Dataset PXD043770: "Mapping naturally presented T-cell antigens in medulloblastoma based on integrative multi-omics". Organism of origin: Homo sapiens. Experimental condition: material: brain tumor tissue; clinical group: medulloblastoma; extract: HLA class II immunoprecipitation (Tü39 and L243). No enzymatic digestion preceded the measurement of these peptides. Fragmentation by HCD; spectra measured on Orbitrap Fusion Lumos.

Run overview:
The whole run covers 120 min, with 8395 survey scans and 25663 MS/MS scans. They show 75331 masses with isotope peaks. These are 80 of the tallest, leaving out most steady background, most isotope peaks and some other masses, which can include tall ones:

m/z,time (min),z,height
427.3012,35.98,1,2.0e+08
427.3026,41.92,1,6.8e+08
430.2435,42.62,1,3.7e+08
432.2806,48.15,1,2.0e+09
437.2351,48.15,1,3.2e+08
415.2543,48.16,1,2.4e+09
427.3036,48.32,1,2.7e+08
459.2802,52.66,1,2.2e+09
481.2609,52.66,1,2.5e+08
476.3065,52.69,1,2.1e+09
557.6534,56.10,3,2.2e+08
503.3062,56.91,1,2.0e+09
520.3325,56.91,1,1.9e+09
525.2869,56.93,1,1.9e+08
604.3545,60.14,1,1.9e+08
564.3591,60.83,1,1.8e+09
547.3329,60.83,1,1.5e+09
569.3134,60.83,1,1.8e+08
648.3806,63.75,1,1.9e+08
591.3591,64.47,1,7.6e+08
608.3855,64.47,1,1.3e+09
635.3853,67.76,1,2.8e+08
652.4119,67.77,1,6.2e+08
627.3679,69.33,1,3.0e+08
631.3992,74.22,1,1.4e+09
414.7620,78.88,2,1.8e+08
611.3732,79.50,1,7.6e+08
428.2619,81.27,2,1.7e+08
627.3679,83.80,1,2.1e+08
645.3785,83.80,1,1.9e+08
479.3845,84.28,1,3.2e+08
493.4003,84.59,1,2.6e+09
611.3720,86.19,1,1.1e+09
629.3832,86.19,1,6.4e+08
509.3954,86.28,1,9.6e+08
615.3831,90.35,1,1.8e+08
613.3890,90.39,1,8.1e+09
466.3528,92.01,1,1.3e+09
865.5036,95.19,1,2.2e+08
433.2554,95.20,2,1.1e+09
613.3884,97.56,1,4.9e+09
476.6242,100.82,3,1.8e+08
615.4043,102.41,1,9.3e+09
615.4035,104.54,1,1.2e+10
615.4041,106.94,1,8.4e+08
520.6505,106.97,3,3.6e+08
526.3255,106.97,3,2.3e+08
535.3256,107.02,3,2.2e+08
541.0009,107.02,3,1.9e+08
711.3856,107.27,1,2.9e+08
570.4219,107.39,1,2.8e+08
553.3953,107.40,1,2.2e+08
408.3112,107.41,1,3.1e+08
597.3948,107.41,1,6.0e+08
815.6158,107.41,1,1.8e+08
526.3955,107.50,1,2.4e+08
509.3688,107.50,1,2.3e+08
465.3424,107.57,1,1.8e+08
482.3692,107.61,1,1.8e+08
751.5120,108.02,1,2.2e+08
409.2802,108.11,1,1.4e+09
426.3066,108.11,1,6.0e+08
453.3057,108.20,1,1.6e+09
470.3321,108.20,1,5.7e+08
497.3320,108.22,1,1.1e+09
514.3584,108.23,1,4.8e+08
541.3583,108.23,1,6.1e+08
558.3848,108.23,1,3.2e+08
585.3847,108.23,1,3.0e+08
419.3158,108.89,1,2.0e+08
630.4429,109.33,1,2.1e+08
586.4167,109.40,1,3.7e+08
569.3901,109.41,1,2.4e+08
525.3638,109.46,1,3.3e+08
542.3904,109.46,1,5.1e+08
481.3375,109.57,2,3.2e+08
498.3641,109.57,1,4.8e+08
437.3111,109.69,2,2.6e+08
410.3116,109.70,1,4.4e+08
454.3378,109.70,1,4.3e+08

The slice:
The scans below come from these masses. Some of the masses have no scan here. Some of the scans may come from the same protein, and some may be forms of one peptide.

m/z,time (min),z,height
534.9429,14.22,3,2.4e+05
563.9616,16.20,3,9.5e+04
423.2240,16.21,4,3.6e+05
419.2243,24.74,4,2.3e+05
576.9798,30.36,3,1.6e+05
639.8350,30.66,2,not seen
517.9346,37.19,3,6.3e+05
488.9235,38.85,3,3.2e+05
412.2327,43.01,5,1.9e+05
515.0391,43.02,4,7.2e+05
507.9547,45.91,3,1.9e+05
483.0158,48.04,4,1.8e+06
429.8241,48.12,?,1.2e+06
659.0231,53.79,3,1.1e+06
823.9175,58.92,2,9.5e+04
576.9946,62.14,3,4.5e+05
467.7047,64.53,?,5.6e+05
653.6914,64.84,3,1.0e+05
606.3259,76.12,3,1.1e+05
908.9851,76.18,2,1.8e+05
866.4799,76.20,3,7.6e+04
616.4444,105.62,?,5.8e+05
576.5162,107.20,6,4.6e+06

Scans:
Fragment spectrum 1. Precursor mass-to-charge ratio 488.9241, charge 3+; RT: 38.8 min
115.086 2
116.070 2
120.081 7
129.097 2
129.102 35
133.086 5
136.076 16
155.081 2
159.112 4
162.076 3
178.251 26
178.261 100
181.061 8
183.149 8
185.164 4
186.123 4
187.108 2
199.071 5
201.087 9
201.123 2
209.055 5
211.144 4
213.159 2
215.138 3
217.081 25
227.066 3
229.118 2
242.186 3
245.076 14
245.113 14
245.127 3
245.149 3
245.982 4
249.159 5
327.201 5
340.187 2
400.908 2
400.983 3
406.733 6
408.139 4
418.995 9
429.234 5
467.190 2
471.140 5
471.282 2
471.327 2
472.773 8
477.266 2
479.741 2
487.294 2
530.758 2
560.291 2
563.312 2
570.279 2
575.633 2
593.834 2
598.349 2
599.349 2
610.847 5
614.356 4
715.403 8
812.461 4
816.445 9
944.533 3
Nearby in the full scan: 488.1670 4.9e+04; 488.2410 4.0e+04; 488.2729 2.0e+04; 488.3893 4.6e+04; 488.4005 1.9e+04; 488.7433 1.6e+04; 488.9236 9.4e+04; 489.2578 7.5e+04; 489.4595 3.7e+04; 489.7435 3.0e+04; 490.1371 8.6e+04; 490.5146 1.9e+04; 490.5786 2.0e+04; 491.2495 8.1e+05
What each peak is: 429.234 y4, 614.356 y6, 715.403 y7, 816.445 y8, 944.533 y9, 472.773 y9++, 610.847 y11++, 245.076 b2, 408.139 b3, 201.087 y2-H2O, 227.066 b2-H2O, 217.081 a2, 340.187 internal-PIE, 136.076 Imm-Y
Best candidate: DEYLKTTGKPIEA
Certainty: confident
Protein: Annexin A6 (ANXA6, P08133)

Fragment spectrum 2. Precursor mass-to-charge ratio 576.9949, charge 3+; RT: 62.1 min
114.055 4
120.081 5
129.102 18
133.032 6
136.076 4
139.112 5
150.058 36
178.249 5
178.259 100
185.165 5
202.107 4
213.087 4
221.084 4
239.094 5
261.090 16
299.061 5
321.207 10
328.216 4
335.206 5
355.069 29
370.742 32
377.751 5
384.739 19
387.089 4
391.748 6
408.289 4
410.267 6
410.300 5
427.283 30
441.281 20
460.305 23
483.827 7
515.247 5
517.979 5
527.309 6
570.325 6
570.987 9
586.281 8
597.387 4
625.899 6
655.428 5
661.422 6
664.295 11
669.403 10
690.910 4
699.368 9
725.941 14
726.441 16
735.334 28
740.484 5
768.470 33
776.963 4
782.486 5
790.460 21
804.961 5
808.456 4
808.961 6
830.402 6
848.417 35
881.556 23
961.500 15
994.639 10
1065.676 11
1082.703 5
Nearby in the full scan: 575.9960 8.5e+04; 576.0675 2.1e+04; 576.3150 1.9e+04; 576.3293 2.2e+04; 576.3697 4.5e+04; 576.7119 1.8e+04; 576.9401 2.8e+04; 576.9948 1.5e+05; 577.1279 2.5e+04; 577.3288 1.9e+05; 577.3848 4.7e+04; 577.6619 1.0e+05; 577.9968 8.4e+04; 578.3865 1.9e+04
What each peak is: 150.058 y1, 664.295 y6, 735.334 y7, 848.417 y8, 961.500 y9, 808.456 y15++, 114.055 b1, 669.403 b6, 335.206 b6++, 768.470 b7, 384.739 b7++, 881.556 b8, 441.281 b8++, 994.639 b9, 1065.676 b10, 597.387 b11++, 625.899 b12++, 661.422 b13++, 725.941 b14++, 790.460 b15++, 261.090 y2-H2O, 830.402 y8-H2O, 570.987 parent-H2O+++, 726.441 b14++ 13C, 808.961 y15++ 13C
Best candidate: [Acetyl]-ASKRALVILAKGAEEM
Certainty: confident
Protein: Parkinson disease protein 7 (PARK7, Q99497)

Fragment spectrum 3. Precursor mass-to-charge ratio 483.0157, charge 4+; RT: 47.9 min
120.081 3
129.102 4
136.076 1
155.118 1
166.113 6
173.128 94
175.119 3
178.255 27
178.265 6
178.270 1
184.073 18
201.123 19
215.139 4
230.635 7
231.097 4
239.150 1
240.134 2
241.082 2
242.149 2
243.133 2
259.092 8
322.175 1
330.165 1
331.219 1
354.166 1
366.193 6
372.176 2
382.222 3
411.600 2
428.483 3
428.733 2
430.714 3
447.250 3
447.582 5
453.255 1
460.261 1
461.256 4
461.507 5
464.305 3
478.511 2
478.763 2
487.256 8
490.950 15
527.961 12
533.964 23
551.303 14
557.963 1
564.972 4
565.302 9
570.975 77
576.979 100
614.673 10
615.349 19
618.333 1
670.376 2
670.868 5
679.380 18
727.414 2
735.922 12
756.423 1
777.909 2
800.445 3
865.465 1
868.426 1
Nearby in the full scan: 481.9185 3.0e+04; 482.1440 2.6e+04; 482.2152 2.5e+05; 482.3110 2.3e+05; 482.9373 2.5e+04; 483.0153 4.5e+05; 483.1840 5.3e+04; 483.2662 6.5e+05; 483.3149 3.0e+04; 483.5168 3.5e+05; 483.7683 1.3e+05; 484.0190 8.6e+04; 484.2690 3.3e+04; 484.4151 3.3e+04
What each peak is: 175.119 y1, 331.219 y2, 166.113 y2++, 460.261 y3, 230.635 y3++, 366.193 y6++, 430.714 y7++, 487.256 y8++, 551.303 y9++, 615.349 y10++, 679.380 y11++, 453.255 y11+++, 735.922 y12++, 490.950 y12+++, 800.445 y13++, 533.964 y13+++, 576.979 y14+++, 614.673 y15+++, 461.256 y15++++, 201.123 b2, 330.165 b3, 670.868 b12++, 447.582 b12+++, 670.376 y11-H2O++, 727.414 y12-NH3++, 173.128 a2, 478.511 parent-H2O++++, 215.139 internal-LE-CO, 231.097 internal-EE-CO, 241.082 internal-EE-H2O, 242.149 internal-IQ, 243.133 internal-LE, 259.092 internal-EE, 354.166 internal-LEE-H2O, 372.176 internal-LEE, 461.507 y15++++ 13C, 478.763 parent-H2O++++ 13C
Best candidate: SLEEIQKKLEAAEERR
Certainty: confident
Protein: Stathmin (STMN1, P16949) (or a close relative)

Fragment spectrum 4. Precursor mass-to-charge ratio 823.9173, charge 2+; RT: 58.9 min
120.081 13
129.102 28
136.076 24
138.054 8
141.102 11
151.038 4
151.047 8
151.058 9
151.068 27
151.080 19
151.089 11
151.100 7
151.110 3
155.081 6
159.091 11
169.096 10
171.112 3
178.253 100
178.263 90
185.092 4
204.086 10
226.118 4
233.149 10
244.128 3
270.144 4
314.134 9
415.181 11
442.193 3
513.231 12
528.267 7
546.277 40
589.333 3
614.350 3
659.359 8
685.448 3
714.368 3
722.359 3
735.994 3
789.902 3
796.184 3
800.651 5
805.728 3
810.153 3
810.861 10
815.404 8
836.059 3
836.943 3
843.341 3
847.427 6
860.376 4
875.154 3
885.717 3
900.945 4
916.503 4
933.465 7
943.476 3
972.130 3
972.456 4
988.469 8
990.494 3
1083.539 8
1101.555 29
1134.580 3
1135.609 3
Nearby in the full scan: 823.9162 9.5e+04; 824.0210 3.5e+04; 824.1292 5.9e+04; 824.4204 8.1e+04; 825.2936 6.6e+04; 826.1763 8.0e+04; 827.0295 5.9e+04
What each peak is: 233.149 y2, 546.277 y5, 659.359 y6, 916.503 y8, 169.096 b2, 270.144 b3, 513.231 b5, 860.376 b8, 988.469 b9, 1101.555 b10, 528.267 y5-H2O, 843.341 b8-NH3, 1083.539 b10-H2O, 141.102 a2, 815.404 parent-NH3++, 314.134 internal-PSE, 415.181 internal-PSET, 442.193 internal-PTNE, 120.081 Imm-F
Best candidate: APTNEAFEKIPSETL
Certainty: confident
Protein: Transforming growth factor-beta-induced protein ig-h3 (TGFBI, Q15582)

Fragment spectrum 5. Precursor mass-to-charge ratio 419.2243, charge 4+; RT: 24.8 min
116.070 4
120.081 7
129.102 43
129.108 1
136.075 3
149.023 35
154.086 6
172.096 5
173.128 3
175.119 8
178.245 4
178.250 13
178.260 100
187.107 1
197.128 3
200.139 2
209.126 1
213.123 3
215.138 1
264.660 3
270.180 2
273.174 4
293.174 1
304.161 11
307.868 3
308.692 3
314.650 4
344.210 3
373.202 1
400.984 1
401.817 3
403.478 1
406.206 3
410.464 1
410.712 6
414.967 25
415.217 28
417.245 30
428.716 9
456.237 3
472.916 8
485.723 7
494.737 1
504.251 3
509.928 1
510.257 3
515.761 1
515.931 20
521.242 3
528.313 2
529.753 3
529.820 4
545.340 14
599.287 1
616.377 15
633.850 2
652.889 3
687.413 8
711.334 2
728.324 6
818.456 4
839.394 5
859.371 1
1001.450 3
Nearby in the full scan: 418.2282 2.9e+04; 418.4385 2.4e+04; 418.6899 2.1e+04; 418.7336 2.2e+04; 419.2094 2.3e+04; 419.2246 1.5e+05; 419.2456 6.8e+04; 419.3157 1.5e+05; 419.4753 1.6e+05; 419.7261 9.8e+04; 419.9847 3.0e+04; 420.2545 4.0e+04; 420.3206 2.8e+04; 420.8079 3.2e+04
What each peak is: 175.119 y1, 304.161 y2, 417.245 y3, 209.126 y3++, 545.340 y4, 273.174 y4++, 616.377 y5, 308.692 y5++, 687.413 y6, 344.210 y6++, 818.456 y7, 472.916 y12+++, 515.931 y13+++, 428.716 b7++, 529.753 b9++, 528.313 y4-NH3, 264.660 y4-NH3++, 711.334 b6-NH3, 839.394 b7-NH3, 485.723 b8-NH3++, 521.242 b9-NH3++, 414.967 parent-NH3++++, 415.217 parent-NH3++++ 13C
Best candidate: KENREAQMAAKLER
Certainty: confident
Protein: Stathmin (STMN1, P16949)

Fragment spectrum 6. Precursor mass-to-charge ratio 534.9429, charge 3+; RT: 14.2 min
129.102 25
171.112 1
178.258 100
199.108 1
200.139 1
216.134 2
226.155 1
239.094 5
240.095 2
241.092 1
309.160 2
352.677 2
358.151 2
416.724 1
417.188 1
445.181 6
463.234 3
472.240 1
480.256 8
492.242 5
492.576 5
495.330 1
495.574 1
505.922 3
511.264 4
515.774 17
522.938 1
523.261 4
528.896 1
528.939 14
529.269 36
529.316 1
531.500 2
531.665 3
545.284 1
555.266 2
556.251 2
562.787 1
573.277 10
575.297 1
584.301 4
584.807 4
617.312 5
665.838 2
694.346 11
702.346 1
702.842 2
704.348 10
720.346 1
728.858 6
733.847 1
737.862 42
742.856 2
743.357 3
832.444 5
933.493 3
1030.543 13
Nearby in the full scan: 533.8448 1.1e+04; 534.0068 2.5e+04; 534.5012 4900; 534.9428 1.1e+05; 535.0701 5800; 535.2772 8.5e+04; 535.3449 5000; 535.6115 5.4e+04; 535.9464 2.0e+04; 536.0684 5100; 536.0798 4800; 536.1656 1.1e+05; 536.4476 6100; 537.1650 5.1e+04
What each peak is: 480.256 y4, 617.312 y5, 309.160 y5++, 704.348 y6, 352.677 y6++, 832.444 y7, 416.724 y7++, 933.493 y8, 1030.543 y9, 515.774 y9++, 584.301 y10++, 665.838 y11++, 694.346 y12++, 737.862 y13++, 492.242 y13+++, 216.134 b2, 573.277 b5, 463.234 y4-NH3, 575.297 y10-H2O++, 728.858 y13-H2O++, 199.108 b2-NH3, 555.266 b5-H2O, 556.251 b5-NH3, 545.284 a5, 528.939 parent-H2O+++, 529.269 parent-NH3+++, 358.151 internal-GYH, 445.181 internal-SGYH, 492.576 y13+++ 13C, 584.807 y10++ 13C
Best candidate: KSGYHPTKSHSFRA
Certainty: confident
Protein: Complement factor H-related protein 2 (CFHR2, P36980)

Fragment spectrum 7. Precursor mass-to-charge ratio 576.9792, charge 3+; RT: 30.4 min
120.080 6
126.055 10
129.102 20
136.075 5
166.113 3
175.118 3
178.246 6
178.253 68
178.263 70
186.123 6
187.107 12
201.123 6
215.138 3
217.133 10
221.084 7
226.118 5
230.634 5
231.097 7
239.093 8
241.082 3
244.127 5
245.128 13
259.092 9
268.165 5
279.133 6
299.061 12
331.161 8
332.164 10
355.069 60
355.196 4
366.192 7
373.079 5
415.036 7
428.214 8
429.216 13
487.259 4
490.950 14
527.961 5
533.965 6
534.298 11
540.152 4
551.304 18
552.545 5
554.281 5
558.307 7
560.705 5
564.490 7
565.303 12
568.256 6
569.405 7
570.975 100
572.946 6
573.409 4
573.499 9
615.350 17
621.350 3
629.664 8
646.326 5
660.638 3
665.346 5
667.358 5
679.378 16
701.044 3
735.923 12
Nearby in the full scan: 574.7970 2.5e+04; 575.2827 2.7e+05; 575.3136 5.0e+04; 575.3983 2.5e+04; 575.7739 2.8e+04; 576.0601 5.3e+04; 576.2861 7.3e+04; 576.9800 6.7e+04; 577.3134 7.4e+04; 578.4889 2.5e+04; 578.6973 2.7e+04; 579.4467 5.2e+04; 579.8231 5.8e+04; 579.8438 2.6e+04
Relative to scan 3, the neutral mass is about 200.12 Da lighter. The peaks in common include that scan's y6++, y8++, y9++, y10++, y11++, y12++, y12+++ and y13+++.
What each peak is: 175.118 y1, 166.113 y2++, 230.634 y3++, 366.192 y6++, 487.259 y8++, 551.304 y9++, 615.350 y10++, 679.378 y11++, 735.923 y12++, 490.950 y12+++, 533.965 y13+++, 259.092 b2, 241.082 b2-H2O, 231.097 a2, 570.975 parent-H2O+++, 534.298 y13+++ 13C
Best candidate: EEIQKKLEAAEERR
Certainty: confident
Protein: Stathmin (STMN1, P16949) (or a close relative)

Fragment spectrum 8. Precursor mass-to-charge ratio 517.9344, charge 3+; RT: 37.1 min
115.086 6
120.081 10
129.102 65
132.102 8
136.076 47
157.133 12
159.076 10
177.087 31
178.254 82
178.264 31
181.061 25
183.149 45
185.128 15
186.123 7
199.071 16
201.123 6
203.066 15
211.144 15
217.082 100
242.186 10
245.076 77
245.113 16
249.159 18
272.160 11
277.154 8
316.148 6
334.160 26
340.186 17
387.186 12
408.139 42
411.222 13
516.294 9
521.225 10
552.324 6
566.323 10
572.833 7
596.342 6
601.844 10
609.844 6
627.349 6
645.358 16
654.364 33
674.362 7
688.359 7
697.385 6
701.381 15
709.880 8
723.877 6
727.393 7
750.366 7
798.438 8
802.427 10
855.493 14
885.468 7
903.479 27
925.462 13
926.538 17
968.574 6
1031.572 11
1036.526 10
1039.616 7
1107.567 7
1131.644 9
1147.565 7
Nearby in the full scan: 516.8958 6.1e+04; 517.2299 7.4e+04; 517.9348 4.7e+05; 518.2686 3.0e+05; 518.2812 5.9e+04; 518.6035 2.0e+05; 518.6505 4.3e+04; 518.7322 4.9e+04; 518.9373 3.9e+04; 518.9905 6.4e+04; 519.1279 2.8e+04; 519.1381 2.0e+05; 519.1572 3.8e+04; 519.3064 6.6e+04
Compared with scan 1, the neutral mass is about 87.03 Da heavier. The peaks in common include scan 1's b2 and b3. Moved by the same mass, divided by the ion's charge: scan 1's y6 to 701.381 (y7 here), y7 to 802.427 (y8 here), y8 to 903.479 (y9 here), y9 to 1031.572 (y10 here), y9++ to 516.294 (y10++ here).
What each peak is: 177.087 y2, 701.381 y7, 802.427 y8, 903.479 y9, 1031.572 y10, 516.294 y10++, 572.833 y11++, 654.364 y12++, 245.076 b2, 408.139 b3, 521.225 b4, 750.366 b6, 1036.526 b9, 688.359 b12++, 723.877 b13++, 159.076 y2-H2O, 885.468 y9-H2O, 645.358 y12-H2O++, 709.880 y13-H2O++, 217.082 a2, 183.149 internal-PI-CO, 186.123 internal-GK, 211.144 internal-PI, 242.186 internal-LK, 249.159 internal-YL-CO, 277.154 internal-YL, 340.186 internal-PIE, 411.222 internal-PIEA, 136.076 Imm-Y
Best candidate: DEYLKTTGKPIEAS
Certainty: confident
Protein: Annexin A6 (ANXA6, P08133)

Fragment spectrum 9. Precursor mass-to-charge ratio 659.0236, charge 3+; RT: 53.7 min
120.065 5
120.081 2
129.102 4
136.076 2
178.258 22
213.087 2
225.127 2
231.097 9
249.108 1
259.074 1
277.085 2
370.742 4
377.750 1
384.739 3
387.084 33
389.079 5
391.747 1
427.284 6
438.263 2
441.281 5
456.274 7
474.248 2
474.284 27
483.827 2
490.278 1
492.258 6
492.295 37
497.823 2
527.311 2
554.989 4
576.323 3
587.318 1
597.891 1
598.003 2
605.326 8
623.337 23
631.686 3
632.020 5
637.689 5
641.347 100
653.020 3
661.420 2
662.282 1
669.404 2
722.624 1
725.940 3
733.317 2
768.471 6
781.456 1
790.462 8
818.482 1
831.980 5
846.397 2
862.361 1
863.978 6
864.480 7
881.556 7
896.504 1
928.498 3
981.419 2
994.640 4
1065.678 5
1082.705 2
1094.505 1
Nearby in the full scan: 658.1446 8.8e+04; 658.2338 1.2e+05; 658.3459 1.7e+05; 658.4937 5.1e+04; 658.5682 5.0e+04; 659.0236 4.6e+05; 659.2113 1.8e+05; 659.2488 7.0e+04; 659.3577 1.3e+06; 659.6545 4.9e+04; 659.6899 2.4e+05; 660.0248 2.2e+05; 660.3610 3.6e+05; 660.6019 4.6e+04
Against scan 2, the neutral mass is about 246.09 Da heavier. Shared peaks include scan 2's b7++, b8, b8++, b9, b10, b13++, b14++ and b15++. Shifted by that mass: that scan's y7 to 981.419 (y9 here), y8 to 1094.505 (y10 here).
What each peak is: 120.065 y1, 249.108 y2, 981.419 y9, 1094.505 y10, 669.404 b6, 768.471 b7, 384.739 b7++, 881.556 b8, 441.281 b8++, 994.640 b9, 497.823 b9++, 1065.678 b10, 661.420 b13++, 725.940 b14++, 790.462 b15++, 863.978 b16++, 928.498 b17++, 231.097 y2-H2O, 781.456 b15-H2O++, 637.689 parent-CH4SO+++, 653.020 parent-H2O+++, 864.480 b16++ 13C
Best candidate: [Acetyl]-ASKRALVILAKGAEEM[Oxidation]ET
Certainty: confident
Protein: Parkinson disease protein 7 (PARK7, Q99497)

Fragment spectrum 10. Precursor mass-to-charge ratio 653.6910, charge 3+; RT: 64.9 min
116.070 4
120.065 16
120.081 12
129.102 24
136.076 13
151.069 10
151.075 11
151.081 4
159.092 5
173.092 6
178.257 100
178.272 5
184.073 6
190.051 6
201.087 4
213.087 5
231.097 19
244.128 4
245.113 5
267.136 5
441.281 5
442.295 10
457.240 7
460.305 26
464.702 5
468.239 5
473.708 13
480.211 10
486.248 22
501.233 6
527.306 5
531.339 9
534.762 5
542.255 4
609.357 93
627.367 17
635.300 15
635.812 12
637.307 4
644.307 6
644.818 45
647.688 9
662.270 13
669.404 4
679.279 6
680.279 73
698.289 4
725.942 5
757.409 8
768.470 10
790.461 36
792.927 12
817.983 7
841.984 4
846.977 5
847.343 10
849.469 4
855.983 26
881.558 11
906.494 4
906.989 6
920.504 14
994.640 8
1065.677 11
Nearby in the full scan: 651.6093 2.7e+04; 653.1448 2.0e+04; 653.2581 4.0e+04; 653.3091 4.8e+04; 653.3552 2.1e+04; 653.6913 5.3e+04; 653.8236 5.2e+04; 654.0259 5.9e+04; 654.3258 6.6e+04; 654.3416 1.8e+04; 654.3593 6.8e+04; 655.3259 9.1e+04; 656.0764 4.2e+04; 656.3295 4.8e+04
Relative to scan 9, this peptide measures about 16.00 Da lighter. Recurring here: that scan's b7, b8, b8++, b9, b10, b14++, b15++ and y1. Moved by the same mass, divided by the ion's charge: that scan's b16++ to 855.983, b17++ to 920.504.
What each peak is: 120.065 y1, 201.087 b2, 669.404 b6, 768.470 b7, 881.558 b8, 441.281 b8++, 994.640 b9, 1065.677 b10, 725.942 b14++, 790.461 b15++, 855.983 b16++, 920.504 b17++, 231.097 y2-H2O, 846.977 b16-H2O++, 173.092 a2, 647.688 parent-H2O+++
Best candidate: [Acetyl]-ASKRALVILAKGAEEMET
Certainty: confident
Protein: Parkinson disease protein 7 (PARK7, Q99497)

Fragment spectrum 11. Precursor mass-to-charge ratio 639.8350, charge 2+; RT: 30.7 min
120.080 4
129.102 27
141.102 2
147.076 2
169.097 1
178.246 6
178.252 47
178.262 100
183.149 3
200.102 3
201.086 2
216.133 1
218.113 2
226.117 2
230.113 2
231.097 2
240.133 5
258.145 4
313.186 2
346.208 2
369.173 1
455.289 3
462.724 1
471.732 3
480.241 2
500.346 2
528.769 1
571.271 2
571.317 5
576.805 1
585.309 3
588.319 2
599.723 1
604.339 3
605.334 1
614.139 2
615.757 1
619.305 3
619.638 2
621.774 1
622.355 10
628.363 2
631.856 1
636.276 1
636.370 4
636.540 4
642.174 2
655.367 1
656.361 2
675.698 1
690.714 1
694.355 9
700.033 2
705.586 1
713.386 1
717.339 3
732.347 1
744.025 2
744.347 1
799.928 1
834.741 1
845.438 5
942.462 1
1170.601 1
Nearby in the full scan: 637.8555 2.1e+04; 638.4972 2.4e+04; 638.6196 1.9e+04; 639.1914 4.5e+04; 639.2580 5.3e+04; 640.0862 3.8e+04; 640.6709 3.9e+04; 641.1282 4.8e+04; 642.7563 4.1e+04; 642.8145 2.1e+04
What each peak is: no assignments
Best candidate: no reliable match

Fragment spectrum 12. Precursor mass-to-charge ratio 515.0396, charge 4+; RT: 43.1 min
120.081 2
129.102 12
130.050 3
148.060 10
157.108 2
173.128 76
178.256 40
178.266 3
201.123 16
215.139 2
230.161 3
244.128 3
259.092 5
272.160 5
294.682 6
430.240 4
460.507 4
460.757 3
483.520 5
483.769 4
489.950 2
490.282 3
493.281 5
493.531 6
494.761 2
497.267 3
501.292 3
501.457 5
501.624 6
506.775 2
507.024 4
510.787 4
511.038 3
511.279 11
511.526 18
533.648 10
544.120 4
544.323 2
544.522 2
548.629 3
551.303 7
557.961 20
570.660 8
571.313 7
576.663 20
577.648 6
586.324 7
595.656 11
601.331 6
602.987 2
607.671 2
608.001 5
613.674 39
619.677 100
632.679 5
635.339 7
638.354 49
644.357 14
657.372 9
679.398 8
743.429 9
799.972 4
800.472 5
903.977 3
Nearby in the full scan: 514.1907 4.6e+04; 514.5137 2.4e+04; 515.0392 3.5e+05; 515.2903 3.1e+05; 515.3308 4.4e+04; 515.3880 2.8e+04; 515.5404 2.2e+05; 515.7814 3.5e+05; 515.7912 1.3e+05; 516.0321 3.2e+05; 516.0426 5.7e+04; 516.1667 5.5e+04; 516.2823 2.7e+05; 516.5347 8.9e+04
Relative to scan 3, the neutral mass is about 128.10 Da heavier. Shared peaks include scan 3's b2. Moved by the same mass, divided by the ion's charge: that scan's y2++ to 230.161 (y3++ here), y3++ to 294.682 (y4++ here), y6++ to 430.240 (y7++ here), y7++ to 494.761 (y8++ here), y8++ to 551.303 (y9++ here).
What each peak is: 230.161 y3++, 294.682 y4++, 430.240 y7++, 494.761 y8++, 551.303 y9++, 679.398 y11++, 743.429 y12++, 799.972 y13++, 533.648 y13+++, 576.663 y14+++, 619.677 y15+++, 657.372 y16+++, 493.281 y16++++, 201.123 b2, 129.102 y1-H2O, 173.128 a2, 510.787 parent-NH3++++, 259.092 internal-EE, 493.531 y16++++ 13C, 511.038 parent-NH3++++ 13C, 800.472 y13++ 13C
Best candidate: SLEEIQKKLEAAEERRK
Certainty: confident
Protein: Stathmin (STMN1, P16949) (or a close relative)

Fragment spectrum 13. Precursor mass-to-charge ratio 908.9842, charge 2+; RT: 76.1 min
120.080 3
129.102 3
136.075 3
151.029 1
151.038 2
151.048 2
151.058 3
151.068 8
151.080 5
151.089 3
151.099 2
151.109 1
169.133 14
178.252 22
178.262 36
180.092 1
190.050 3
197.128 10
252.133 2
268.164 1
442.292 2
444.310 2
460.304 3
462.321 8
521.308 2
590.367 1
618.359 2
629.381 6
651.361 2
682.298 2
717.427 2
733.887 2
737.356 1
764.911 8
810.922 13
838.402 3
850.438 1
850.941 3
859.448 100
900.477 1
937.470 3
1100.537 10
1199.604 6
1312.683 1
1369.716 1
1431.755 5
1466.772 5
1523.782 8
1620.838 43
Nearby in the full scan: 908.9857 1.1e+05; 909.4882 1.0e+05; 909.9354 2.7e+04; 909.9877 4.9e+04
What each peak is: 737.356 y6, 838.402 y7, 937.470 y8, 1100.537 y9, 1199.604 y10, 1312.683 y11, 1369.716 y12, 1466.772 y13, 733.887 y13++, 1523.782 y14, 1620.838 y15, 810.922 y15++, 859.448 y16++, 197.128 b2, 618.359 b7, 717.427 b8, 850.438 y16-H2O++, 850.941 y16-NH3++, 169.133 a2, 590.367 a7, 900.477 parent-NH3++, 252.133 internal-PPG, 268.164 internal-PGL, 521.308 internal-PGPGLV, 136.075 Imm-Y
Best candidate: VPPGPGLVYVTRYLDNG
Certainty: confident
Protein: Alpha-L-iduronidase (IDUA, P35475)

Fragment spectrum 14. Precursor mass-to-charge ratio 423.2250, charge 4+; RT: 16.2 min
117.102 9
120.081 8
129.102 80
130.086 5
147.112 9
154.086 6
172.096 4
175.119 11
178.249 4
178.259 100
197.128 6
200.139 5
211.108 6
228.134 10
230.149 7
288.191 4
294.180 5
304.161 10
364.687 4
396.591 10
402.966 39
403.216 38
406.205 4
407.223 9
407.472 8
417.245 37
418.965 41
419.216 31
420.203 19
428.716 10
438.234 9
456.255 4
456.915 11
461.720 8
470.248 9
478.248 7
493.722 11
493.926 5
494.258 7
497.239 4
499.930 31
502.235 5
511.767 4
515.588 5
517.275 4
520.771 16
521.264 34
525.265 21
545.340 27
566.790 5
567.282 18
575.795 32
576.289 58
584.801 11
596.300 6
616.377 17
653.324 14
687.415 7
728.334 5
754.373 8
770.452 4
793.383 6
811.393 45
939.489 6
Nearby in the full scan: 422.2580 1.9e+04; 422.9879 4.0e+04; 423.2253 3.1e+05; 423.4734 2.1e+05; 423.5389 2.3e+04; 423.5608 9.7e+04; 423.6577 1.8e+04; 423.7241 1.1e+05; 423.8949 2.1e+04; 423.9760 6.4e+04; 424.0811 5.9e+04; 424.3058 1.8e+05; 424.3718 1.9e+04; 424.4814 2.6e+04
Against scan 5, this peptide measures about 16.00 Da heavier. Recurring here: that scan's b7++, y1, y2, y3, y4, y5 and y6. Moved by the same mass, divided by the ion's charge: that scan's y12+++ to 478.248, y13+++ to 521.264.
What each peak is: 175.119 y1, 304.161 y2, 417.245 y3, 545.340 y4, 616.377 y5, 687.415 y6, 517.275 y9++, 478.248 y12+++, 521.264 y13+++, 364.687 b6++, 428.716 b7++, 502.235 b8++, 770.452 y7-CH4SO, 420.203 b7-NH3++, 493.722 b8-NH3++, 230.149 a2, 407.223 parent-CH4SO++++, 418.965 parent-NH3++++, 407.472 parent-CH4SO++++ 13C, 419.216 parent-NH3++++ 13C
Best candidate: KENREAQM[Oxidation]AAKLER
Certainty: confident
Protein: Stathmin (STMN1, P16949)

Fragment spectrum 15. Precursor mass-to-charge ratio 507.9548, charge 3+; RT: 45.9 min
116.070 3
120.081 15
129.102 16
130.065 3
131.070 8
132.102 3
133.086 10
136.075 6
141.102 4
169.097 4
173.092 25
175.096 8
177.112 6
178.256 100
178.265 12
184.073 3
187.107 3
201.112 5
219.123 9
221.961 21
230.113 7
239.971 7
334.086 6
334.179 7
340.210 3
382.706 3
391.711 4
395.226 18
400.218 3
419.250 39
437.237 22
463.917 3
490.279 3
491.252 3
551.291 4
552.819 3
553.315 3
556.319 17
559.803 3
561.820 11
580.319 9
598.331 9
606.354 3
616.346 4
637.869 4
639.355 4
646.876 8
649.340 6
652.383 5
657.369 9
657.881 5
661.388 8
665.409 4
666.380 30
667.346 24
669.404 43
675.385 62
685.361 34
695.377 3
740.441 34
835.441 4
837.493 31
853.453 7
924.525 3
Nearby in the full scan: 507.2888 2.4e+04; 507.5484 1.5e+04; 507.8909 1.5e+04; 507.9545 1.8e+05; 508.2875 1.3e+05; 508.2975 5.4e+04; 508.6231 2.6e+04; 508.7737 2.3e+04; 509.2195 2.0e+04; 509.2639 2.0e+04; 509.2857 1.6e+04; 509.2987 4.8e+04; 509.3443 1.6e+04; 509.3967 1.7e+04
What each peak is: 173.092 y2, 230.113 y3, 400.218 y5, 556.319 y6, 669.404 y7, 740.441 y8, 837.493 y9, 419.250 y9++, 924.525 y10, 598.331 b6, 685.361 b7, 391.711 b8++, 853.453 b9, 561.820 b11++, 646.876 b13++, 675.385 b14++, 652.383 y7-NH3, 580.319 b6-H2O, 667.346 b7-H2O, 334.179 b7-H2O++, 382.706 b8-H2O++, 835.441 b9-H2O, 552.819 b11-H2O++, 637.869 b13-H2O++, 666.380 b14-H2O++, 657.369 a7, 141.102 internal-PA-CO, 169.097 internal-PA
Best candidate: EGLRAASPALRLGGPG
Certainty: confident
Protein: Alpha-L-iduronidase (IDUA, P35475)

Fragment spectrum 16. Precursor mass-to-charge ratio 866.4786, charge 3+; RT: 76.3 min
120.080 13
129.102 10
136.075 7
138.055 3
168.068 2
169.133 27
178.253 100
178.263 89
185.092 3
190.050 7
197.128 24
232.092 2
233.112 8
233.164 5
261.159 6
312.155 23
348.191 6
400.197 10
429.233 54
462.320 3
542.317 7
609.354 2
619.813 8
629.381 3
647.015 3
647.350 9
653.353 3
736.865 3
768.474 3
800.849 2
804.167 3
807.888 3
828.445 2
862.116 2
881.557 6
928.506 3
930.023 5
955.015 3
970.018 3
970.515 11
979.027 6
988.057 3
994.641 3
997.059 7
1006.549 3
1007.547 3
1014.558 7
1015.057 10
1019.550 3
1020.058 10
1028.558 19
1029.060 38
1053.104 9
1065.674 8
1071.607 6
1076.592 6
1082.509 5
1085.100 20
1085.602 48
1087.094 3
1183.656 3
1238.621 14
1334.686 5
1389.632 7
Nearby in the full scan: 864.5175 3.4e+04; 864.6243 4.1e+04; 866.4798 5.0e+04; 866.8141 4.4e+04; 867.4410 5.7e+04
Relative to scan 9, this peptide measures about 622.37 Da heavier. The peaks in common include that scan's b7, b8, b9, b10 and b17++.
What each peak is: 233.112 y2, 429.233 y4, 542.317 y5, 768.474 b7, 881.557 b8, 994.641 b9, 1065.674 b10, 928.506 b17++, 979.027 b18++, 1028.558 b19++, 1085.100 b20++, 312.155 b3-NH3, 970.018 b18-H2O++, 970.515 b18-NH3++, 1019.550 b19-H2O++, 1076.592 b20-NH3++, 1029.060 b19++ 13C, 1085.602 b20++ 13C
Best candidate: [Acetyl]-ASKRALVILAKGAEEM[Oxidation]ETVIPVDV
Certainty: likely
Lower-ranked matches: ASK[Acetyl]RALVILAKGAEEM[Oxidation]ETVIPVDV [unlikely]
Protein: Parkinson disease protein 7 (PARK7, Q99497)

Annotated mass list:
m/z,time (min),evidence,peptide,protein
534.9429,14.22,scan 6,KSGYHPTKSHSFRA,CFHR2
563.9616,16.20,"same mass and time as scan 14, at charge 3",KENREAQM[Oxidation]AAKLER,STMN1
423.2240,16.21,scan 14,KENREAQM[Oxidation]AAKLER,STMN1
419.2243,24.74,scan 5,KENREAQMAAKLER,STMN1
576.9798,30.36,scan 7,EEIQKKLEAAEERR,STMN1 (or a close relative)
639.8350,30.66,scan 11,unknown,-
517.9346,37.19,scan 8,DEYLKTTGKPIEAS,ANXA6
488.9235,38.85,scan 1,DEYLKTTGKPIEA,ANXA6
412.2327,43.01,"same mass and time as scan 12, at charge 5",SLEEIQKKLEAAEERRK,STMN1 (or a close relative)
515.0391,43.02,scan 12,SLEEIQKKLEAAEERRK,STMN1 (or a close relative)
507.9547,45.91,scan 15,EGLRAASPALRLGGPG,IDUA
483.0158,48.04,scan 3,SLEEIQKKLEAAEERR,STMN1 (or a close relative)
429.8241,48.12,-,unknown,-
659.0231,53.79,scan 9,[Acetyl]-ASKRALVILAKGAEEM[Oxidation]ET,PARK7
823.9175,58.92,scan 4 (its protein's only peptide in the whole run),APTNEAFEKIPSETL,TGFBI (rests on one peptide)
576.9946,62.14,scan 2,[Acetyl]-ASKRALVILAKGAEEM,PARK7
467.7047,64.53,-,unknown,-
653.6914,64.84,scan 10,[Acetyl]-ASKRALVILAKGAEEMET,PARK7
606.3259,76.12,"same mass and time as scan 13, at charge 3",VPPGPGLVYVTRYLDNG,IDUA
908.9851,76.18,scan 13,VPPGPGLVYVTRYLDNG,IDUA
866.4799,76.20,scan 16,[Acetyl]-ASKRALVILAKGAEEM[Oxidation]ETVIPVDV (site uncertain),PARK7
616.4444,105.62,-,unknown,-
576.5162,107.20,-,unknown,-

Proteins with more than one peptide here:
- Scans 1 and 8: 2 peptides of Annexin A6 (ANXA6, P08133). These scans cover residues 216-229 of its 673 residues.
- Scans 2, 9, 10 and 16: 3 peptides of Parkinson disease protein 7 (PARK7, Q99497). These scans cover residues 2-25 of its 189 residues.
- Scans 3, 5, 7, 12 and 14: 4 peptides of Stathmin (STMN1, P16949). These scans cover residues 46-62 and 109-122 of its 149 residues. 3 of the peptides could also come from a close relative.
- Scans 13 and 15: 2 peptides of Alpha-L-iduronidase (IDUA, P35475). These scans cover residues 207-222 and 463-479 of its 653 residues.